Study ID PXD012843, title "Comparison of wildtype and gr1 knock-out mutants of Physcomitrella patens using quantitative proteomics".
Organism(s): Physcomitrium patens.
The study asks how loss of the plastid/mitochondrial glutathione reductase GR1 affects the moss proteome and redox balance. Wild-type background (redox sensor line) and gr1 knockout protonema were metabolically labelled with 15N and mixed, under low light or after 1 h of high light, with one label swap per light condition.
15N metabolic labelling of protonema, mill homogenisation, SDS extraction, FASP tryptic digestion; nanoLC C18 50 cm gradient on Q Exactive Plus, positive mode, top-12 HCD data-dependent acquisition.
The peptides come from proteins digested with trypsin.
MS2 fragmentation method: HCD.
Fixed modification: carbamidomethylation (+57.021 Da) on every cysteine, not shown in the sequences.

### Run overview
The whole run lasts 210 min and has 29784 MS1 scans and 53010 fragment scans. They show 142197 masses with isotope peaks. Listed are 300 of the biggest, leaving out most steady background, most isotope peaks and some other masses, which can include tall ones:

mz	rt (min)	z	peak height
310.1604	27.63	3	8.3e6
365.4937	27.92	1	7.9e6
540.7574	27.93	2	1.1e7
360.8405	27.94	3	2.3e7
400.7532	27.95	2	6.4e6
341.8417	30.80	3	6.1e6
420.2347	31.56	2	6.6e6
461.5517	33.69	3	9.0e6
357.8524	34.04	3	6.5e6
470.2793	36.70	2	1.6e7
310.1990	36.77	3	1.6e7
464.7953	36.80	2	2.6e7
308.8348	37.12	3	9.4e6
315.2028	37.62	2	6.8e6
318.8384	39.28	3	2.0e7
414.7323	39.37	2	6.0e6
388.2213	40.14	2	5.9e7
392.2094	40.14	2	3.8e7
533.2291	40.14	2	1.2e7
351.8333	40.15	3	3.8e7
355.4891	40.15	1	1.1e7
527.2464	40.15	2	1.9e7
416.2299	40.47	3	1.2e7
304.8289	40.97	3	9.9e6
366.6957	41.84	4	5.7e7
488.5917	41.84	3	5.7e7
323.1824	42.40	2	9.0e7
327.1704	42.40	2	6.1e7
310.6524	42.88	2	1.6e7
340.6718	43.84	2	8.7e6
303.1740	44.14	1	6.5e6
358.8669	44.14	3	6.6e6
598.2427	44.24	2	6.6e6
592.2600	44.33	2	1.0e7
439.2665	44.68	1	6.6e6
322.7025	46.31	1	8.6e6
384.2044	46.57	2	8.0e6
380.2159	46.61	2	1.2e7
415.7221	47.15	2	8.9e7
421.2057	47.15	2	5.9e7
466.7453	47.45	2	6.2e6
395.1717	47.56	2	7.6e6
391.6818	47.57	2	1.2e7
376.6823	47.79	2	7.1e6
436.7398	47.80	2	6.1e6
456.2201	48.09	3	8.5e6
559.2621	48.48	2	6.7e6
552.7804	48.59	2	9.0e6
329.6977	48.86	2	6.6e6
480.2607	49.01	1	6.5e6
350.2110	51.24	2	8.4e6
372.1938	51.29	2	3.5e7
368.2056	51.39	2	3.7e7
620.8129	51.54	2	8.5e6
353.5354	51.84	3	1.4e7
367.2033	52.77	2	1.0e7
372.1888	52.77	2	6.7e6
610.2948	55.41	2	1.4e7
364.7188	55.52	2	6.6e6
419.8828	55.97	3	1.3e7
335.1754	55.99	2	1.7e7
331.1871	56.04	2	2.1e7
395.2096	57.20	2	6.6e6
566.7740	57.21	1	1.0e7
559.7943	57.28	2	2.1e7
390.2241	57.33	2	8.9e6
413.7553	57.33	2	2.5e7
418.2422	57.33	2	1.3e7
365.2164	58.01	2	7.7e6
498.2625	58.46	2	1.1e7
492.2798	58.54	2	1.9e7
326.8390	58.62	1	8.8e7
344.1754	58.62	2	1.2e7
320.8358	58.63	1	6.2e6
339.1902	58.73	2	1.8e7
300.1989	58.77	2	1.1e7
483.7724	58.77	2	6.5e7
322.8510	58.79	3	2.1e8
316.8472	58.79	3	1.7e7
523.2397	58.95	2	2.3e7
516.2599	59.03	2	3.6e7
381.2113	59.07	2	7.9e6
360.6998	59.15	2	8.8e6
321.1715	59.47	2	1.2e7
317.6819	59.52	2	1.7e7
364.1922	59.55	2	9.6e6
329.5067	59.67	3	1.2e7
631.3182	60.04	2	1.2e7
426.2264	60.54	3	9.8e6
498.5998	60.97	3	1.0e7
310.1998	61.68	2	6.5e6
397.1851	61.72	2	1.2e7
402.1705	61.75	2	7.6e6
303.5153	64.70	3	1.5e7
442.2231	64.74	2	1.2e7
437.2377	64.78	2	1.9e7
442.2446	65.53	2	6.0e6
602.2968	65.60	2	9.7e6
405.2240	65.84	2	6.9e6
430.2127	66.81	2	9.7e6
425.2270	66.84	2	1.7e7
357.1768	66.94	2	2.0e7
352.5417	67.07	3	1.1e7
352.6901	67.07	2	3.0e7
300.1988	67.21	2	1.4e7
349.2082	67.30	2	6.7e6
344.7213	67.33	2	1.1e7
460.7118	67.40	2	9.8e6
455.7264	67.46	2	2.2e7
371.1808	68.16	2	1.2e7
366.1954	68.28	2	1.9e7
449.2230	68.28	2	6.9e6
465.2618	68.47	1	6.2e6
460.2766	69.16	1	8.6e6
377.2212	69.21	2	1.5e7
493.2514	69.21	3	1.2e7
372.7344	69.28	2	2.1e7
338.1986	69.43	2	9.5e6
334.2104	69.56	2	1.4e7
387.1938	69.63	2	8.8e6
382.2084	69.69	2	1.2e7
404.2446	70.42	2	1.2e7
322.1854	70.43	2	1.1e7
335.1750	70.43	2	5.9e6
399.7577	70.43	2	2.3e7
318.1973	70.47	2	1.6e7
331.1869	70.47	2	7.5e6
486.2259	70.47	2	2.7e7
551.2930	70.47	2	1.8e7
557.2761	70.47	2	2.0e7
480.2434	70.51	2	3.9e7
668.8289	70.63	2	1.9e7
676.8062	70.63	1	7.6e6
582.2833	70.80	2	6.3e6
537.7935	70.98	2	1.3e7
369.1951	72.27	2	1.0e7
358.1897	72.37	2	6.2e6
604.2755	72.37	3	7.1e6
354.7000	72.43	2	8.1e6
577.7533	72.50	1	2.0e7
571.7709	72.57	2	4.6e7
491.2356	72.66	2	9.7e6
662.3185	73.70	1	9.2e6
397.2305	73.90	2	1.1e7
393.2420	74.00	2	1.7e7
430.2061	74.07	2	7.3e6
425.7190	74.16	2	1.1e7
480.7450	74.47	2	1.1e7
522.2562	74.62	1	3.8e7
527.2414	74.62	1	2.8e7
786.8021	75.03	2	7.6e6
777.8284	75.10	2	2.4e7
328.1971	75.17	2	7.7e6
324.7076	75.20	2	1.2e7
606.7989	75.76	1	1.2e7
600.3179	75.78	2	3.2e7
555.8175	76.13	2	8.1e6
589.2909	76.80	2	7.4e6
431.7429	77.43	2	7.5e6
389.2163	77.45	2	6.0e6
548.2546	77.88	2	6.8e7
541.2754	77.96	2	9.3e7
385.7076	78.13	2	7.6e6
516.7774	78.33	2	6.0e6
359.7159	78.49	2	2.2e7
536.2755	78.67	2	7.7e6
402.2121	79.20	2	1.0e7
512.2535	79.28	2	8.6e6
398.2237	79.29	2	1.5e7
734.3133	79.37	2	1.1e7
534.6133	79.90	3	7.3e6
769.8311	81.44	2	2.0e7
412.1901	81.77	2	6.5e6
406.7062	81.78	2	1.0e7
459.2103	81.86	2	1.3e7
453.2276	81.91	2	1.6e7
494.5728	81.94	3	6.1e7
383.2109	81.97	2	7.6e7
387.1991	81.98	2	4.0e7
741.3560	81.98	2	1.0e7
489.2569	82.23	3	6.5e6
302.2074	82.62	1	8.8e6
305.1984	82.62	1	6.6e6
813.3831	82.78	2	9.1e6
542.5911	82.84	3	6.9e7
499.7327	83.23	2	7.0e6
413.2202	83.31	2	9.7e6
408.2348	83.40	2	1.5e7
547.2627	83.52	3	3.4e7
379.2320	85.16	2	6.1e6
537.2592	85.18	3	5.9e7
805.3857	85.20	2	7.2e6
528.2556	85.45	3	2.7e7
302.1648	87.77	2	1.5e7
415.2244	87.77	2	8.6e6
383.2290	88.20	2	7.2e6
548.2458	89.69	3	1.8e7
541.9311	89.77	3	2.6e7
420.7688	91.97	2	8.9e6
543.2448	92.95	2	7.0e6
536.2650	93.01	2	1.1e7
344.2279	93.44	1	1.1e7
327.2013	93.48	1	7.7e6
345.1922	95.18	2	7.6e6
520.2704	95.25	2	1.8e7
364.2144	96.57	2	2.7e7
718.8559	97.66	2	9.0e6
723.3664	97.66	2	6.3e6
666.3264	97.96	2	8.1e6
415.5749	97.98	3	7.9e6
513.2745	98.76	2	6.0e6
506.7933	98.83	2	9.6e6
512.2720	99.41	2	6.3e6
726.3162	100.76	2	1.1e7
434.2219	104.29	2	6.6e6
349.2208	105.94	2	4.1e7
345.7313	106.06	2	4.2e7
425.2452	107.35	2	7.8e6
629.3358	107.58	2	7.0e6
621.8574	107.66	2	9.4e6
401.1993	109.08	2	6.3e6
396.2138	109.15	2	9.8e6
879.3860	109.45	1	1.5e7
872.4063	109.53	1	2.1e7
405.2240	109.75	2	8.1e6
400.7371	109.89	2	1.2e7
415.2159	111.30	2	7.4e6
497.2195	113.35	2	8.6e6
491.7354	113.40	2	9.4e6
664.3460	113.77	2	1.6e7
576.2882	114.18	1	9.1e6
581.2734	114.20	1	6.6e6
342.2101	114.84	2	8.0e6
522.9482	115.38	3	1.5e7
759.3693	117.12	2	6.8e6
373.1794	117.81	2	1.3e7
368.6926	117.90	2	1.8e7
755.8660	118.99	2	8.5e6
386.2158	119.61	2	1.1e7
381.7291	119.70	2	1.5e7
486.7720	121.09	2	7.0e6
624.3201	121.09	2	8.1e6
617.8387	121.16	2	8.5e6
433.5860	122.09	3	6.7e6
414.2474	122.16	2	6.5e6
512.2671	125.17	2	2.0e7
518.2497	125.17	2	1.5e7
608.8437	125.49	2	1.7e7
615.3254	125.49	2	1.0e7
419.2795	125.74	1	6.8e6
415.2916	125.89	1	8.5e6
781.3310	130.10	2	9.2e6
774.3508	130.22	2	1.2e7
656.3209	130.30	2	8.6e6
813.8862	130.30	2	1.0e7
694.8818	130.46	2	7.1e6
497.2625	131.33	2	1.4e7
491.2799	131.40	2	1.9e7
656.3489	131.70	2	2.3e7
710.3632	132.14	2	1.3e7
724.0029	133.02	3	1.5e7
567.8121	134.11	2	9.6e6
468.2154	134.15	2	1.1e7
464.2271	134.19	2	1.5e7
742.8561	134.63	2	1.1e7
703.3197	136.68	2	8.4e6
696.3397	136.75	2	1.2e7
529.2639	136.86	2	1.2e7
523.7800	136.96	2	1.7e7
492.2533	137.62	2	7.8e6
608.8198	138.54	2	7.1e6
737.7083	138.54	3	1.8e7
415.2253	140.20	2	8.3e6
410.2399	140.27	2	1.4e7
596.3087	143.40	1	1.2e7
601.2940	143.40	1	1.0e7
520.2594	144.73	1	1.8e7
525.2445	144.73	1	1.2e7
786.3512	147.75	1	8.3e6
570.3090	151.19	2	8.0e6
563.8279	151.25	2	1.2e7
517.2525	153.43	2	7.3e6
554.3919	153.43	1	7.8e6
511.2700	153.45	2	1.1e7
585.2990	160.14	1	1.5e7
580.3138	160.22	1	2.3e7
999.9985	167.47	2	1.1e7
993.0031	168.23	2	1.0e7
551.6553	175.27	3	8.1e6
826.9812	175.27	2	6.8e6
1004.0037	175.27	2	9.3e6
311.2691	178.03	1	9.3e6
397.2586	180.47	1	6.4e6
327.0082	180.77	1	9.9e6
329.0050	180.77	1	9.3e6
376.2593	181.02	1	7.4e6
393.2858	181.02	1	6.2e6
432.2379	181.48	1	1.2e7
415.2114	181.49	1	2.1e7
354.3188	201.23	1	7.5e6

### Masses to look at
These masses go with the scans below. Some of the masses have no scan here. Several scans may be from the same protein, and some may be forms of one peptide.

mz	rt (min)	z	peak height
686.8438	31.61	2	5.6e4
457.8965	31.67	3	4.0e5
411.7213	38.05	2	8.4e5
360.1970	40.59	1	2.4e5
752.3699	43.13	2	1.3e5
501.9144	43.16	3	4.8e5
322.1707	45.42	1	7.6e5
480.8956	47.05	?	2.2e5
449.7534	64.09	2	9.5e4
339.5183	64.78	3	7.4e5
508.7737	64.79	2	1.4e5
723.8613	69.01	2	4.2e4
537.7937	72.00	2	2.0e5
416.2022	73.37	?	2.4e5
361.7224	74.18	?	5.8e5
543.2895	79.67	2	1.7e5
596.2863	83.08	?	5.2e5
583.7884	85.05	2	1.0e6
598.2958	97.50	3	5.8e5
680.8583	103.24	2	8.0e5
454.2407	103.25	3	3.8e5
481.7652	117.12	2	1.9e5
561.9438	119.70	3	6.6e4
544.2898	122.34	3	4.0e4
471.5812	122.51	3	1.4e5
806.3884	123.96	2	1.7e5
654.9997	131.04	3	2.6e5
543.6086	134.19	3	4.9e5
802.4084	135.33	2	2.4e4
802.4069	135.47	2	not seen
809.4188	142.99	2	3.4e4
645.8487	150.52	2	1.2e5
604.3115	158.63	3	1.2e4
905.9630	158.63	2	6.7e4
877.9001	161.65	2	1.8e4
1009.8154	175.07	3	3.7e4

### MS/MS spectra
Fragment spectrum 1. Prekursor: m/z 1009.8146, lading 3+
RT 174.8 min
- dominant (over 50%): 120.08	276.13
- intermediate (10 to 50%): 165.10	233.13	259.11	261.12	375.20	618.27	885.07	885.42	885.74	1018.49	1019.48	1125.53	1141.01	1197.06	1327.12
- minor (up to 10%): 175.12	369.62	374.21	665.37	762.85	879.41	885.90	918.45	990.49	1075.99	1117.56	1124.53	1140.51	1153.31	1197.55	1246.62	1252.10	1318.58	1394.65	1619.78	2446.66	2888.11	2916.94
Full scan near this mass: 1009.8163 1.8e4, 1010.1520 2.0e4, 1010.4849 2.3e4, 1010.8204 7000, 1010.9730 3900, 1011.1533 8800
Possible peptides:
1. FQVPYLEDPNTGAAMFESHDIVEYVR 90%
Fragment assignments: 175.12 -> y1, 665.37 -> y5, 1117.56 -> y9, 1246.62 -> y10, 762.85 -> y12²⁺, 1018.49 -> y18²⁺, 1075.99 -> y19²⁺, 1140.51 -> y20²⁺, 1197.06 -> y21²⁺, 1327.12 -> y23²⁺, 276.13 -> b2, 375.20 -> b3, 1318.58 -> y23-NH3²⁺, 259.11 -> b2-NH3, 233.13 -> int(PY-CO), 261.12 -> int(PY), 374.21 -> int(PYL), 120.08 -> imm. F, 1141.01 -> y20²⁺ iso1

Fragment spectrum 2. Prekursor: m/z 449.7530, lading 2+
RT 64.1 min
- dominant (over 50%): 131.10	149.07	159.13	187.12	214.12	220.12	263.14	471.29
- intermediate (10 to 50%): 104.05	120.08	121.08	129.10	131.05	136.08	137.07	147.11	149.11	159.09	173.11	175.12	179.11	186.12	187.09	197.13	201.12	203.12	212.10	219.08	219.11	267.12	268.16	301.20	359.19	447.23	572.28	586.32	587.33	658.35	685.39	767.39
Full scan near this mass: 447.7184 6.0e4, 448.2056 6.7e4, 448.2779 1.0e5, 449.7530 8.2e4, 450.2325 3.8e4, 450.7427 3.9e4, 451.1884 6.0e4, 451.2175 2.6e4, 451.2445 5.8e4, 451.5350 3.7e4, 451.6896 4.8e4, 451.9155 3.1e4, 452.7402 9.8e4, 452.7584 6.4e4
Possible peptides:
1. VNVDPNIK 80%
Fragment assignments: 147.11 -> y1, 471.29 -> y4, 586.32 -> y5, 685.39 -> y6, 214.12 -> b2, 129.10 -> y1-H2O, 186.12 -> a2

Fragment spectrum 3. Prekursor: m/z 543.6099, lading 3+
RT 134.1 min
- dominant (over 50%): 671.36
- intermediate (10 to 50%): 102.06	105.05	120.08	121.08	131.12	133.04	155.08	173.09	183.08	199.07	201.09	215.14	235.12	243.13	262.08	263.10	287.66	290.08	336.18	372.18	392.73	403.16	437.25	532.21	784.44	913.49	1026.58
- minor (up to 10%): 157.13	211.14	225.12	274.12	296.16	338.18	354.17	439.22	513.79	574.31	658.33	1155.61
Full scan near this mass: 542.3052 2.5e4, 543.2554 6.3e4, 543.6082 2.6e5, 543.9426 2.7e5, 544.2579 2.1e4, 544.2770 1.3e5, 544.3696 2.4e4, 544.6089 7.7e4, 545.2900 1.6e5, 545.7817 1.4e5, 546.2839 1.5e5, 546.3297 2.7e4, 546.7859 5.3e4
Possible peptides:
1. EALCELEIPHVYR 99%
Fragment assignments: 338.18 -> y2, 437.25 -> y3, 574.31 -> y4, 287.66 -> y4²⁺, 671.36 -> y5, 336.18 -> y5²⁺, 784.44 -> y6, 392.73 -> y6²⁺, 913.49 -> y7, 1026.58 -> y8, 513.79 -> y8²⁺, 1155.61 -> y9, 658.33 -> y10²⁺, 439.22 -> y10³⁺, 201.09 -> b2, 183.08 -> b2-H2O, 296.16 -> b3-H2O, 102.06 -> a1, 173.09 -> a2, 211.14 -> int(IP), 215.14 -> int(EL-CO), 225.12 -> int(EL-H2O), 235.12 -> int(PH), 243.13 -> int(EL), 262.08 -> int(CE-CO), 274.12 -> int(LC), 290.08 -> int(CE), 354.17 -> int(ELE-H2O), 372.18 -> int(ELE), 403.16 -> int(LCE), 532.21 -> int(CELE), 133.04 -> imm. C(cam)

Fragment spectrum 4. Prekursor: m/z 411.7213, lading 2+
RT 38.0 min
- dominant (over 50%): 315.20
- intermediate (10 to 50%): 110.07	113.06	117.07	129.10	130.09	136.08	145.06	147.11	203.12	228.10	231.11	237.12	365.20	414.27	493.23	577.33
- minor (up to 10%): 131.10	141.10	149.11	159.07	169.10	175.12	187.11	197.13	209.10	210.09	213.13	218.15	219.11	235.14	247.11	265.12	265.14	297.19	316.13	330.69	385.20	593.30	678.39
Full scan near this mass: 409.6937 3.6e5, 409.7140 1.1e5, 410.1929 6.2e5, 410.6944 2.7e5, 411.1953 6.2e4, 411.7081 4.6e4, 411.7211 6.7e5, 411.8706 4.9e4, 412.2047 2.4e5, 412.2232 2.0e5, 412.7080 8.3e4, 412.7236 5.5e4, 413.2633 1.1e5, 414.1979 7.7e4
Possible peptides:
1. GSTYVPAK 99%
Fragment assignments: 147.11 -> y1, 218.15 -> y2, 315.20 -> y3, 414.27 -> y4, 577.33 -> y5, 678.39 -> y6, 145.06 -> b2, 129.10 -> y1-H2O, 130.09 -> y1-NH3, 297.19 -> y3-H2O, 330.69 -> y6-H2O²⁺, 228.10 -> b3-H2O, 117.07 -> a2, 141.10 -> int(PA-CO), 169.10 -> int(PA), 197.13 -> int(VP), 237.12 -> int(TY-CO), 247.11 -> int(TY-H2O), 265.12 -> int(TY), 136.08 -> imm. Y

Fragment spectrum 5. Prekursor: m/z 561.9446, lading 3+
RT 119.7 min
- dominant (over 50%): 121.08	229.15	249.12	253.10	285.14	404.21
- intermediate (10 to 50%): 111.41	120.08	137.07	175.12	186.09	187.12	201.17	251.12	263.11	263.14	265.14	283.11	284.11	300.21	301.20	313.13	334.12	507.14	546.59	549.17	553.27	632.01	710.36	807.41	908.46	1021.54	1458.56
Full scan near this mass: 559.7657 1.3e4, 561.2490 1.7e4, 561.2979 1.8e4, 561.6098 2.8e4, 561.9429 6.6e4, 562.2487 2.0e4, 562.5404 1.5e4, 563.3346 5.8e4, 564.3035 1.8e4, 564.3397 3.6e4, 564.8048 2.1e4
Possible peptides:
1. ANFDDVLTPPDHVSR isolated at M+1 90%
Fragment assignments: 175.12 -> y1, 710.36 -> y6, 807.41 -> y7, 404.21 -> y7²⁺, 908.46 -> y8, 1021.54 -> y9, 186.09 -> b2, 120.08 -> imm. F

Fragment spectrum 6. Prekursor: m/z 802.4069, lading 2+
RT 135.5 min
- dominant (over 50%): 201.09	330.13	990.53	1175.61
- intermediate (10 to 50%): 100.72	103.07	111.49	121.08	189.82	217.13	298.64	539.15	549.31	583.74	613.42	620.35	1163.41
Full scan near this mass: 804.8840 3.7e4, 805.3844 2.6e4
Possible peptides:
1. AEEVGQGEAIAFNLR 90%
Fragment assignments: 549.31 -> y4, 620.35 -> y5, 990.53 -> y9, 1175.61 -> y11, 201.09 -> b2, 330.13 -> b3

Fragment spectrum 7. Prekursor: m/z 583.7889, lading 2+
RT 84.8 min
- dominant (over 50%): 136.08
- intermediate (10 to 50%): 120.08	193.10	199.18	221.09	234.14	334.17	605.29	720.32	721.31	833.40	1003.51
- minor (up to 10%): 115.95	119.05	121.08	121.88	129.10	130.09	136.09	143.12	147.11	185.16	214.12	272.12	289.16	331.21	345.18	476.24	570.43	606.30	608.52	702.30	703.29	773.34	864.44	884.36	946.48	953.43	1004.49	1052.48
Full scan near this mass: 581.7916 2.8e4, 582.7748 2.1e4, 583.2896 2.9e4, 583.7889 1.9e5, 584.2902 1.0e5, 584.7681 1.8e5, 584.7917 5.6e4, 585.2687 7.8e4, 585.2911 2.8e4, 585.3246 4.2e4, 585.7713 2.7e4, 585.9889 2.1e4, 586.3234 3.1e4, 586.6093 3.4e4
Possible peptides:
1. YGLLDENQSK 99%
Fragment assignments: 147.11 -> y1, 234.14 -> y2, 476.24 -> y4, 605.29 -> y5, 720.32 -> y6, 833.40 -> y7, 946.48 -> y8, 1003.51 -> y9, 221.09 -> b2, 334.17 -> b3, 129.10 -> y1-H2O, 130.09 -> y1-NH3, 345.18 -> y3-NH3, 702.30 -> y6-H2O, 703.29 -> y6-NH3, 193.10 -> a2, 136.08 -> imm. Y

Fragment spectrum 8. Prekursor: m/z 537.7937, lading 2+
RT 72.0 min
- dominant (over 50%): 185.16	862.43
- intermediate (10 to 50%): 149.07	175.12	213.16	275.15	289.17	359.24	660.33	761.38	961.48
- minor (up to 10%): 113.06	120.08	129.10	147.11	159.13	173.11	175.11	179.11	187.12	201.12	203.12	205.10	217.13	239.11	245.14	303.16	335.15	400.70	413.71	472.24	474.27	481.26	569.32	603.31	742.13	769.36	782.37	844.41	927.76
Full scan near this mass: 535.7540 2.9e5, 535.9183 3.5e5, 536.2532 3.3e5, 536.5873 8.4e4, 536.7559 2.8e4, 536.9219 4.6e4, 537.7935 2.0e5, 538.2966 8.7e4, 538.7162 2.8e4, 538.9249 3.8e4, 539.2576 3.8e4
Possible peptides:
1. IVTTGEDLAR 99%
Fragment assignments: 175.12 -> y1, 359.24 -> y3, 474.27 -> y4, 603.31 -> y5, 660.33 -> y6, 761.38 -> y7, 862.43 -> y8, 961.48 -> y9, 481.26 -> y9²⁺, 213.16 -> b2, 844.41 -> y8-H2O, 472.24 -> y9-H2O²⁺, 185.16 -> a2, 201.12 -> int(VT)

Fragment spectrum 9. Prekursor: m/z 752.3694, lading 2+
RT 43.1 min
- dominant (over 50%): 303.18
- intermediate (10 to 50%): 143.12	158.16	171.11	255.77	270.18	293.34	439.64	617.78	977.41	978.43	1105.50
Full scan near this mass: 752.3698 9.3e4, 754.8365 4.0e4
Possible peptides:
1. AVVEKDESEVDQR 90%
Fragment assignments: 303.18 -> y2, 977.41 -> y8, 1105.50 -> y9, 617.78 -> y10²⁺, 171.11 -> b2, 270.18 -> b3, 143.12 -> a2

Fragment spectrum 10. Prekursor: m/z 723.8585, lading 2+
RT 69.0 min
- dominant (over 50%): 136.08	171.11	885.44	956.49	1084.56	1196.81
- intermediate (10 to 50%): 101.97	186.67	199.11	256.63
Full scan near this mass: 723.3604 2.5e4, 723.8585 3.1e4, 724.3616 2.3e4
Possible peptides:
1. TPYQAGPASGINNR isolated at M+1 90%
Fragment assignments: 885.44 -> y9, 956.49 -> y10, 1084.56 -> y11, 199.11 -> b2, 171.11 -> a2, 136.08 -> imm. Y

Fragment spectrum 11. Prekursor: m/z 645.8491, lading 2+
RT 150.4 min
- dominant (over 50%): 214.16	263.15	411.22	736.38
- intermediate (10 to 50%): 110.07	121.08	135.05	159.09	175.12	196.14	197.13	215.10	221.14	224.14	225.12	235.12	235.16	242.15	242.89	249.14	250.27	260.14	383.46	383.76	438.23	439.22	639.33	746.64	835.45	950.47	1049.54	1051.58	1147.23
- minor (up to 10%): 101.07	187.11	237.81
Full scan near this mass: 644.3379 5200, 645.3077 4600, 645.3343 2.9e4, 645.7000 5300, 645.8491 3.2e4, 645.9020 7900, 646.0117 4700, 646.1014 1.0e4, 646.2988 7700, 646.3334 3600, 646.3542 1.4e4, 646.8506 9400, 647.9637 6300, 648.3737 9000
Possible peptides:
1. QIVDVPSFMVR 99%
Fragment assignments: 175.12 -> y1, 639.33 -> y5, 736.38 -> y6, 835.45 -> y7, 950.47 -> y8, 1049.54 -> y9, 242.15 -> b2, 224.14 -> b2-H2O, 225.12 -> b2-NH3, 438.23 -> b4-H2O, 439.22 -> b4-NH3, 101.07 -> a1, 214.16 -> a2, 187.11 -> int(VD-CO), 197.13 -> int(VP), 215.10 -> int(VD), 411.22 -> int(VDVP)

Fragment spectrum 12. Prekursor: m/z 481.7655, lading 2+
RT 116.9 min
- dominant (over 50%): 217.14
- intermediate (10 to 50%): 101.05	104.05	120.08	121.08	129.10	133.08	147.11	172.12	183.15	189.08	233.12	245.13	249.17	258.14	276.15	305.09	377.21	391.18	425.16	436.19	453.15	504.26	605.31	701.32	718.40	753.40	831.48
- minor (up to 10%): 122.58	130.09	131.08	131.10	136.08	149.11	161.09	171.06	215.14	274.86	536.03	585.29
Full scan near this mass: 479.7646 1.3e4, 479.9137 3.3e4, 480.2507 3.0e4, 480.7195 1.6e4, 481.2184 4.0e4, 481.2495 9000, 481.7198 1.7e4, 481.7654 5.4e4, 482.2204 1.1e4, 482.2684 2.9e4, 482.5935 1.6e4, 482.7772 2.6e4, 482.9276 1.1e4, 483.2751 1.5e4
Possible peptides:
1. MLLTLDEK 99%
Fragment assignments: 147.11 -> y1, 276.15 -> y2, 391.18 -> y3, 504.26 -> y4, 605.31 -> y5, 718.40 -> y6, 831.48 -> y7, 245.13 -> b2, 129.10 -> y1-H2O, 130.09 -> y1-NH3, 258.14 -> y2-H2O, 217.14 -> a2, 215.14 -> int(LT), 104.05 -> imm. M

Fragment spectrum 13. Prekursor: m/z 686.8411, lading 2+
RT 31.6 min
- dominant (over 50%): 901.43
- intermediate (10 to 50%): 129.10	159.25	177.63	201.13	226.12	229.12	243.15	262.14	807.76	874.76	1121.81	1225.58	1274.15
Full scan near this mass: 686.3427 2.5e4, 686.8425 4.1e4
Possible peptides:
1. VENKPAAEVGDDK isolated at M+1 85%
Fragment assignments: 262.14 -> y2, 901.43 -> y9, 229.12 -> b2, 1225.58 -> b12, 129.10 -> y1-H2O, 201.13 -> a2, 243.15 -> int(NK)

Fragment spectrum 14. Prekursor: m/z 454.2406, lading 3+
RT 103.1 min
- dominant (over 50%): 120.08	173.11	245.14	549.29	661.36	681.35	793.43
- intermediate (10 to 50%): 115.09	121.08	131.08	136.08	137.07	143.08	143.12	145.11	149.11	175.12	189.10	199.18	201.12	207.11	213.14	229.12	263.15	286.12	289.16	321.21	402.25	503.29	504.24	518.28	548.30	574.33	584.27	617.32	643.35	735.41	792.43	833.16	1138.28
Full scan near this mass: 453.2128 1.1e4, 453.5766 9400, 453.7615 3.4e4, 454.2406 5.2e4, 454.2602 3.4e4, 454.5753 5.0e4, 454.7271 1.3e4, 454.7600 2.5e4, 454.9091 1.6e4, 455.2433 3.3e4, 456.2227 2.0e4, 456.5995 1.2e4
Possible peptides:
1. AAVEETVSATLNR 99%
Fragment assignments: 175.12 -> y1, 289.16 -> y2, 402.25 -> y3, 503.29 -> y4, 574.33 -> y5, 661.36 -> y6, 143.08 -> b2, 643.35 -> y6-H2O, 115.09 -> a2

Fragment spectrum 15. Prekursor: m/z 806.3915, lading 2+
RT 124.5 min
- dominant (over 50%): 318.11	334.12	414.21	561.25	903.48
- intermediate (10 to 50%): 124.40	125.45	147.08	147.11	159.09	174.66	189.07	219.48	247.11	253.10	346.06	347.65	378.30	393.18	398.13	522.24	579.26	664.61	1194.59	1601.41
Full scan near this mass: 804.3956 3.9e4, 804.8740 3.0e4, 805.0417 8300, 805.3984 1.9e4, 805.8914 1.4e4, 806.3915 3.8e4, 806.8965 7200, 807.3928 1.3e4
Possible peptides:
1. MGEVYQGEITDGALK isolated at M+1 85%
Fragment assignments: 147.11 -> y1, 903.48 -> y9, 1194.59 -> y11, 189.07 -> b2, 318.11 -> b3

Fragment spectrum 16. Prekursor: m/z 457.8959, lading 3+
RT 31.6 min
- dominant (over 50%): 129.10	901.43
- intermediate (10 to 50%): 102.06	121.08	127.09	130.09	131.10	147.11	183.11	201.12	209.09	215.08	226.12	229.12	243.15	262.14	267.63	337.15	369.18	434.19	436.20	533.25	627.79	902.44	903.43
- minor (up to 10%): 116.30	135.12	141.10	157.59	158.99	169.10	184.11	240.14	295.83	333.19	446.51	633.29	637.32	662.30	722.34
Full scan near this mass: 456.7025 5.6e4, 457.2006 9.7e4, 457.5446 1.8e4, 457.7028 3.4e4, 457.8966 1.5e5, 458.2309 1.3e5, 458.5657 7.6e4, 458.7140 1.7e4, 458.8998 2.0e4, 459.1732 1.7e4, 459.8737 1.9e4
Possible peptides:
1. VENKPAAEVGDDK 99%
Fragment assignments: 147.11 -> y1, 262.14 -> y2, 434.19 -> y4, 662.30 -> y6, 901.43 -> y9, 229.12 -> b2, 129.10 -> y1-H2O, 130.09 -> y1-NH3, 201.12 -> a2, 240.14 -> int(PAA), 369.18 -> int(PAAE), 102.06 -> imm. E

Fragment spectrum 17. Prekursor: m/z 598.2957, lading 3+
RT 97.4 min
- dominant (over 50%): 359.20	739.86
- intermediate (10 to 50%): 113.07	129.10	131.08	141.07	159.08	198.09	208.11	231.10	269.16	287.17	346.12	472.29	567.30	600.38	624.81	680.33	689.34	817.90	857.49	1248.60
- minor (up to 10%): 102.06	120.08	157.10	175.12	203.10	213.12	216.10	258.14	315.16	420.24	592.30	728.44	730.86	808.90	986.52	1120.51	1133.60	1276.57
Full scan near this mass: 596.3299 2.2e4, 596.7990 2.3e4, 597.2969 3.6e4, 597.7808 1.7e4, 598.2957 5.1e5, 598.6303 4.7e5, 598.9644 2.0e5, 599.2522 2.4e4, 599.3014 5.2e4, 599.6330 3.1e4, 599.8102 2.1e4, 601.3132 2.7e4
Possible peptides:
1. GTGVTEDFEEQKIPSR 99%
Fragment assignments: 175.12 -> y1, 359.20 -> y3, 472.29 -> y4, 600.38 -> y5, 728.44 -> y6, 857.49 -> y7, 986.52 -> y8, 1133.60 -> y9, 567.30 -> y9²⁺, 1248.60 -> y10, 624.81 -> y10²⁺, 689.34 -> y11²⁺, 739.86 -> y12²⁺, 817.90 -> y14²⁺, 159.08 -> b2, 216.10 -> b3, 315.16 -> b4, 420.24 -> y7-H2O²⁺, 680.33 -> y11-H2O²⁺, 730.86 -> y12-H2O²⁺, 808.90 -> y14-H2O²⁺, 141.07 -> b2-H2O, 198.09 -> b3-H2O, 131.08 -> a2, 287.17 -> a4, 592.30 -> p-H2O³⁺, 129.10 -> int(GV-CO), 157.10 -> int(GV), 203.10 -> int(TE-CO), 231.10 -> int(TE), 258.14 -> int(TGV), 346.12 -> int(TED), 102.06 -> imm. E, 120.08 -> imm. F

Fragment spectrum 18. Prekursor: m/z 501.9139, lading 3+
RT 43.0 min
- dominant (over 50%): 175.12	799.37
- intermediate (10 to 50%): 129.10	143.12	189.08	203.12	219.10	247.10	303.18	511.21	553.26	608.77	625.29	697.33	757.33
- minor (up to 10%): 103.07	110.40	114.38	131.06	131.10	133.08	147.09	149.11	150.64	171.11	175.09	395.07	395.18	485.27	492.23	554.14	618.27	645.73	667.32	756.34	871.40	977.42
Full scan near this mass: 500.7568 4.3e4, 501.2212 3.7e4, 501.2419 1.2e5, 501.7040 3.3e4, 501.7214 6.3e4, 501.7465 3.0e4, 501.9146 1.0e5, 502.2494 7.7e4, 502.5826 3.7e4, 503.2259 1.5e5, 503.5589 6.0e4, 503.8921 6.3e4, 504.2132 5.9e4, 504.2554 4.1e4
The same neutral mass as scan 9, in a different charge state and at about the same time. Recurring here: that scan's b2, y2 and y8.
Possible peptides:
1. AVVEKDESEVDQR 90%
Fragment assignments: 175.12 -> y1, 303.18 -> y2, 977.42 -> y8, 553.26 -> y9²⁺, 667.32 -> y11²⁺, 171.11 -> b2, 608.77 -> y10-H2O²⁺, 143.12 -> a2

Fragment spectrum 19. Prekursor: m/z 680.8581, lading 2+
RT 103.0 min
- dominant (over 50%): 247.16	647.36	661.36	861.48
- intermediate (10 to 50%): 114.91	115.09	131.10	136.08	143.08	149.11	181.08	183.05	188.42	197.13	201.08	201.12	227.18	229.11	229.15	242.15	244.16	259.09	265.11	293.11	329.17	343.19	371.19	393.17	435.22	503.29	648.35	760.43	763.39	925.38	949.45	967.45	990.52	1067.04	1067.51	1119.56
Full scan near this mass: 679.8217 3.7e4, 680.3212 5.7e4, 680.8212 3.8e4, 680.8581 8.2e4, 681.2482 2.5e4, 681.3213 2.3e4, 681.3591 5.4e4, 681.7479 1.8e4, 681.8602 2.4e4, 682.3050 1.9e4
The same neutral mass as scan 14, at another charge and at about the same time. Shared peaks include scan 14's b2, y4 and y6.
Possible peptides:
1. AAVEETVSATLNR 99%
Fragment assignments: 503.29 -> y4, 661.36 -> y6, 760.43 -> y7, 861.48 -> y8, 990.52 -> y9, 1119.56 -> y10, 143.08 -> b2, 242.15 -> b3, 371.19 -> b4, 115.09 -> a2, 343.19 -> a4

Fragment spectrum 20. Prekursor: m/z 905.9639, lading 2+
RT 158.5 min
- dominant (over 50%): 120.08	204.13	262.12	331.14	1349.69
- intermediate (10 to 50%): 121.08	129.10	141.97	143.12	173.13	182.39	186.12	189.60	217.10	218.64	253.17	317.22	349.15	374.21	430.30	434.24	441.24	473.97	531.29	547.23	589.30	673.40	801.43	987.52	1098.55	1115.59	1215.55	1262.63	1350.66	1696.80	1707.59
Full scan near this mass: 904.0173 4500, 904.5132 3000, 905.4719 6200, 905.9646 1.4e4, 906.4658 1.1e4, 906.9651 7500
Possible peptides:
1. FNSISFQGQEGWIIGK 99%
Fragment assignments: 204.13 -> y2, 317.22 -> y3, 430.30 -> y4, 673.40 -> y6, 987.52 -> y9, 1115.59 -> y10, 1349.69 -> y12, 262.12 -> b2, 349.15 -> b3, 129.10 -> y1-H2O, 186.12 -> y2-H2O, 1098.55 -> y10-NH3, 331.14 -> b3-H2O, 120.08 -> imm. F

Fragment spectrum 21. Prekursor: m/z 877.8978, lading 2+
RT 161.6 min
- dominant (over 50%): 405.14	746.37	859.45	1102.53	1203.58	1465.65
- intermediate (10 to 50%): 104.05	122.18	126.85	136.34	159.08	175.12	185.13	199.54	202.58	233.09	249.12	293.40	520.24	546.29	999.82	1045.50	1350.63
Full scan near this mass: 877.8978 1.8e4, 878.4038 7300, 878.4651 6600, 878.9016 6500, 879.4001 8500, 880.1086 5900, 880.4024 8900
Possible peptides:
1. TGMDFTDQIAELEER 95%
Fragment assignments: 175.12 -> y1, 546.29 -> y4, 746.37 -> y6, 859.45 -> y7, 1102.53 -> y9, 1203.58 -> y10, 1350.63 -> y11, 1465.65 -> y12, 159.08 -> b2, 405.14 -> b4, 185.13 -> int(IA), 249.12 -> int(FT), 104.05 -> imm. M

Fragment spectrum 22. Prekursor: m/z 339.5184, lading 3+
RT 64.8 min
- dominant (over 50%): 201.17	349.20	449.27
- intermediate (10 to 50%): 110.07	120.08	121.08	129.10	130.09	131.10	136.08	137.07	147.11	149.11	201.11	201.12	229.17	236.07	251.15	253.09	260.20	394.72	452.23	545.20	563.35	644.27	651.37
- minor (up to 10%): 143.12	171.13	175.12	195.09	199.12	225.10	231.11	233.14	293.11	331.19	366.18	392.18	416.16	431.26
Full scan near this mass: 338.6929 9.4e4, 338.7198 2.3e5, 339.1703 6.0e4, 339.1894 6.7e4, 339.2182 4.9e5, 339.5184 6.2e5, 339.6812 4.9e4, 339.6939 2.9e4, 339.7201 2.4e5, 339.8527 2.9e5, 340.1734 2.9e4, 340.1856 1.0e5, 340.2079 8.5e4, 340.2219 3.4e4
Possible peptides:
1. LDHYEVLK 99%
Fragment assignments: 147.11 -> y1, 260.20 -> y2, 651.37 -> y5, 394.72 -> y6²⁺, 452.23 -> y7²⁺, 366.18 -> b3, 129.10 -> y1-H2O, 130.09 -> y1-NH3, 201.12 -> a2, 392.18 -> int(YEV), 416.16 -> int(DHY), 545.20 -> int(DHYE), 110.07 -> imm. H, 136.08 -> imm. Y

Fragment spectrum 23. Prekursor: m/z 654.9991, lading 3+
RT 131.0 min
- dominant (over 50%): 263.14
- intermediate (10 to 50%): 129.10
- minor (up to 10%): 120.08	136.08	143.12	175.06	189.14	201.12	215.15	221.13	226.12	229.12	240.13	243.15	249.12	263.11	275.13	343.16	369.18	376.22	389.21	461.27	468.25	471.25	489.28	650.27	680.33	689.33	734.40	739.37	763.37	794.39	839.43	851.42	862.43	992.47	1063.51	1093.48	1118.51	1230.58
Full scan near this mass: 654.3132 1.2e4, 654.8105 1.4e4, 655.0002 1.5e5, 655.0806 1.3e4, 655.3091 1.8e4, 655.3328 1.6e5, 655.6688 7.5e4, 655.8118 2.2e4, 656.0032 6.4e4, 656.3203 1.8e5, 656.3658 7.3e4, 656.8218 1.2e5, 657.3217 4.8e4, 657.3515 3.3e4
Possible peptides:
1. VENKPAAEVGDDKYAIPF 85%
Fragment assignments: 263.14 -> y2, 376.22 -> y3, 229.12 -> b2, 343.16 -> b3, 471.25 -> b4, 839.43 -> b8, 794.39 -> b15²⁺, 689.33 -> y13-H2O²⁺, 201.12 -> a2, 240.13 -> int(PAA), 243.15 -> int(NK), 369.18 -> int(PAAE), 468.25 -> int(PAAEV), 120.08 -> imm. F, 136.08 -> imm. Y

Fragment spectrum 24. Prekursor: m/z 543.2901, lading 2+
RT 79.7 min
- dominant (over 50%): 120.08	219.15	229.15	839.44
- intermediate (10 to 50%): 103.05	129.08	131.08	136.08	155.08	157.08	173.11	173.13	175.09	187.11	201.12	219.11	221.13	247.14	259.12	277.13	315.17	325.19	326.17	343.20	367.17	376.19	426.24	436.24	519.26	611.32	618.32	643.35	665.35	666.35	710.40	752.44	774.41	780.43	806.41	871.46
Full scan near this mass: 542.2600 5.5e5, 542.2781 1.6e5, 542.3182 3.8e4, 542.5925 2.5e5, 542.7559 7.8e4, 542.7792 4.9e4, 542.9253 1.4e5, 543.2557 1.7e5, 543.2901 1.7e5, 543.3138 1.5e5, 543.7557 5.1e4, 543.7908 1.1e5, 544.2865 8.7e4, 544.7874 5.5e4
Possible peptides:
1. FVEVANPGPR 70%
Fragment assignments: 426.24 -> y4, 611.32 -> y6, 710.40 -> y7, 839.44 -> y8, 247.14 -> b2, 376.19 -> b3, 219.15 -> a2, 120.08 -> imm. F

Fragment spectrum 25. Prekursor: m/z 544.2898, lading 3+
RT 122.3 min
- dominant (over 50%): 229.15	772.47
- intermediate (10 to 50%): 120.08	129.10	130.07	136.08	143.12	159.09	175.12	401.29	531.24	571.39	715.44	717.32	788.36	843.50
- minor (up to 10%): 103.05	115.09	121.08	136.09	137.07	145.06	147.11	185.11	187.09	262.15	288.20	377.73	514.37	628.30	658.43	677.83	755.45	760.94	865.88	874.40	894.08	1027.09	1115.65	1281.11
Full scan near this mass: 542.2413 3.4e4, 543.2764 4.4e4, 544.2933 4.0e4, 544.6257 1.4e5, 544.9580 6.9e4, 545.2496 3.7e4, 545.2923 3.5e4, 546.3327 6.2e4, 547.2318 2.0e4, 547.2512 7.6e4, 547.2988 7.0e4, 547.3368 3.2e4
Possible peptides:
1. SKDEAWAAGGSGILLR 99%
Fragment assignments: 175.12 -> y1, 288.20 -> y2, 401.29 -> y3, 514.37 -> y4, 571.39 -> y5, 658.43 -> y6, 715.44 -> y7, 772.47 -> y8, 843.50 -> y9, 531.24 -> b5, 717.32 -> b6, 788.36 -> b7, 755.45 -> y8-NH3, 377.73 -> y8-H2O²⁺, 145.06 -> int(GS), 159.09 -> imm. W

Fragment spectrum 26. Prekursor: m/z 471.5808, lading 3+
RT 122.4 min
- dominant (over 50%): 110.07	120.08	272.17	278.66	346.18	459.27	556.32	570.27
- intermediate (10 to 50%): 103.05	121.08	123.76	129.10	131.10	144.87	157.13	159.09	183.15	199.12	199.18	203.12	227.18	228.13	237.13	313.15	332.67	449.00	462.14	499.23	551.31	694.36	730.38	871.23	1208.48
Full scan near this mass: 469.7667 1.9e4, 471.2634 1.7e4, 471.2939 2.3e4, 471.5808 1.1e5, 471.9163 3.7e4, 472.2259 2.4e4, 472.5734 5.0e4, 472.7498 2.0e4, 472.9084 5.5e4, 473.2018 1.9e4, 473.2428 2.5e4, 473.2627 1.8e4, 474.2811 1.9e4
Possible peptides:
1. HVDFALSSPLGGGR 99%
Fragment assignments: 346.18 -> y4, 459.27 -> y5, 556.32 -> y6, 278.66 -> y6²⁺, 730.38 -> y8, 237.13 -> b2, 499.23 -> b4, 570.27 -> b5, 228.13 -> int(LGG), 110.07 -> imm. H, 120.08 -> imm. F

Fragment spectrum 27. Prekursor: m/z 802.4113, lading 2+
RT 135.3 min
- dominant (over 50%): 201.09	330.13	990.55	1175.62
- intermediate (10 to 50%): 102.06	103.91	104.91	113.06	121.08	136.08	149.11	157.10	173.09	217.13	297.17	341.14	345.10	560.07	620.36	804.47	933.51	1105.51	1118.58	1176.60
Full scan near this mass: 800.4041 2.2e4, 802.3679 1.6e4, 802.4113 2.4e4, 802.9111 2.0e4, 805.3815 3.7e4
Same precursor as scan 6 and at about the same time. Recurring here: scan 6's b2, b3, y5, y9 and y11.
Possible peptides:
1. AEEVGQGEAIAFNLR 99%
Fragment assignments: 620.36 -> y5, 804.47 -> y7, 933.51 -> y8, 990.55 -> y9, 1118.58 -> y10, 1175.62 -> y11, 201.09 -> b2, 330.13 -> b3, 173.09 -> a2, 157.10 -> int(VG), 102.06 -> imm. E

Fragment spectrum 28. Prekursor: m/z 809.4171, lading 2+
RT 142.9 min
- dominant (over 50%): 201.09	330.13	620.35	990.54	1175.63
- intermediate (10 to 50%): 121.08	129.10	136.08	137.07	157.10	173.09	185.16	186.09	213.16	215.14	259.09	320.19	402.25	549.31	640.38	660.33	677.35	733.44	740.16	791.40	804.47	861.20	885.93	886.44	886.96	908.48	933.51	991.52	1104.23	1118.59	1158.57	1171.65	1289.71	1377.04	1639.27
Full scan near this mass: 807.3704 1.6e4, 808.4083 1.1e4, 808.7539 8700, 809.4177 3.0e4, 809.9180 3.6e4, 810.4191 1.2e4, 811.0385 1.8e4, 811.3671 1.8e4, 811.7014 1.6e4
Possible peptides:
1. AEELGQGEAIAFNLR 99%
Fragment assignments: 402.25 -> y3, 549.31 -> y4, 620.35 -> y5, 733.44 -> y6, 804.47 -> y7, 933.51 -> y8, 990.54 -> y9, 1118.59 -> y10, 1175.63 -> y11, 201.09 -> b2, 330.13 -> b3, 173.09 -> a2, 186.09 -> int(GQ), 259.09 -> int(EE)

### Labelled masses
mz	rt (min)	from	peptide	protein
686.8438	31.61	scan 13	VENKPAAEVGDDK isolated at M+1	GST N-terminal domain-containing protein (A0A2K1KUA5)
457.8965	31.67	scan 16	VENKPAAEVGDDK	GST N-terminal domain-containing protein (A0A2K1KUA5)
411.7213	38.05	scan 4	GSTYVPAK	GST N-terminal domain-containing protein (A0A2K1KUA5)
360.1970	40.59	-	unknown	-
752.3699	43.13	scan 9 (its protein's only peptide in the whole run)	AVVEKDESEVDQR	Large ribosomal subunit protein uL15/eL18 domain-containing protein (A0A2K1K7V4) (rests on one peptide)
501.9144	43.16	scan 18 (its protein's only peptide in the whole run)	AVVEKDESEVDQR	Large ribosomal subunit protein uL15/eL18 domain-containing protein (A0A2K1K7V4) (rests on one peptide)
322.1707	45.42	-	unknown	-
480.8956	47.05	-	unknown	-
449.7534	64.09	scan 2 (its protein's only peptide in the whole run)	VNVDPNIK (uncertain)	Methionyl-tRNA formyltransferase, mitochondrial (A0A7I4B9X1), if the peptide is right (rests on one peptide)
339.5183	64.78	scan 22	LDHYEVLK	Large ribosomal subunit protein uL23 N-terminal domain-containing protein (A9S3T5)
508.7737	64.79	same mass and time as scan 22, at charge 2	LDHYEVLK	Large ribosomal subunit protein uL23 N-terminal domain-containing protein (A9S3T5)
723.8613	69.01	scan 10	TPYQAGPASGINNR isolated at M+1	Eukaryotic translation initiation factor 3 subunit C (A0A2K1KPT1)
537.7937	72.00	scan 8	IVTTGEDLAR	Uncharacterized protein (A0A2K1IJK1)
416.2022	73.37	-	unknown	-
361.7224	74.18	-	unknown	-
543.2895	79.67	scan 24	FVEVANPGPR (uncertain)	GST N-terminal domain-containing protein (A0A2K1KUA5), if the peptide is right
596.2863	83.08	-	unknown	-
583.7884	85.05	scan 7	YGLLDENQSK	Uncharacterized protein (A9RK26)
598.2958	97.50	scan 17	GTGVTEDFEEQKIPSR	Photosynthesis system II assembly factor Ycf48/Hcf136-like domain-containing protein (A0A2K1JCF0)
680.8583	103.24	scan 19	AAVEETVSATLNR	Photosynthesis system II assembly factor Ycf48/Hcf136-like domain-containing protein (A0A2K1JCF0)
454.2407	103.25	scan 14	AAVEETVSATLNR	Photosynthesis system II assembly factor Ycf48/Hcf136-like domain-containing protein (A0A2K1JCF0)
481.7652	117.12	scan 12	MLLTLDEK	Uncharacterized protein (A9RK26)
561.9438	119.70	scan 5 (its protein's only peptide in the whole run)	ANFDDVLTPPDHVSR isolated at M+1	phenylalanine--tRNA ligase (A0A2K1KJW6) (rests on one peptide)
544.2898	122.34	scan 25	SKDEAWAAGGSGILLR	Photosynthesis system II assembly factor Ycf48/Hcf136-like domain-containing protein (A0A2K1JCF0)
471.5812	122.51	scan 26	HVDFALSSPLGGGR	Uncharacterized protein (A9RK26)
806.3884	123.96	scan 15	MGEVYQGEITDGALK isolated at M+1	acetyl-CoA carboxytransferase (A0A2K1IMA2)
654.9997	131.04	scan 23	VENKPAAEVGDDKYAIPF	GST N-terminal domain-containing protein (A0A2K1KUA5)
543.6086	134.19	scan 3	EALCELEIPHVYR	GST N-terminal domain-containing protein (A0A2K1KUA5)
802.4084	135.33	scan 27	AEEVGQGEAIAFNLR	acetyl-CoA carboxytransferase (A0A2K1IMA2)
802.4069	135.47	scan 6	AEEVGQGEAIAFNLR	acetyl-CoA carboxytransferase (A0A2K1IMA2)
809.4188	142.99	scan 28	AEELGQGEAIAFNLR	a variant or close relative of acetyl-CoA carboxytransferase (A0A2K1IMA2)
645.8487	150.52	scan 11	QIVDVPSFMVR	Uncharacterized protein (A9RK26)
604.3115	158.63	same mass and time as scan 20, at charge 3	FNSISFQGQEGWIIGK	Photosynthesis system II assembly factor Ycf48/Hcf136-like domain-containing protein (A0A2K1JCF0)
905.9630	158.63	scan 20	FNSISFQGQEGWIIGK	Photosynthesis system II assembly factor Ycf48/Hcf136-like domain-containing protein (A0A2K1JCF0)
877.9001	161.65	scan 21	TGMDFTDQIAELEER	acetyl-CoA carboxytransferase (A0A2K1IMA2)
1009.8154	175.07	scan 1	FQVPYLEDPNTGAAMFESHDIVEYVR	GST N-terminal domain-containing protein (A0A2K1KUA5)

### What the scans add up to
- Scans 1, 3, 4, 13, 16 and 23: 5 peptides of GST N-terminal domain-containing protein (LOC112280458, A0A2K1KUA5). These scans cover residues 112-129, 254-261, 283-295 and 314-339 of its 347 residues. Scan 24 may belong here too.
- Scans 6, 15, 21, 27 and 28: 4 peptides of acetyl-CoA carboxytransferase (LOC112275096, A0A2K1IMA2) or of its close relatives.
- Scans 7, 11, 12 and 26: 4 peptides of Uncharacterized protein (LOC112281942, A9RK26). These scans cover residues 60-67, 85-94, 141-151 and 157-170 of its 198 residues.
- Scans 14, 17, 19, 20 and 25: 4 peptides of Photosynthesis system II assembly factor Ycf48/Hcf136-like domain-containing protein (PHYPA_019481, A0A2K1JCF0). These scans cover residues 247-262, 321-333, 416-431 and 442-457 of its 502 residues.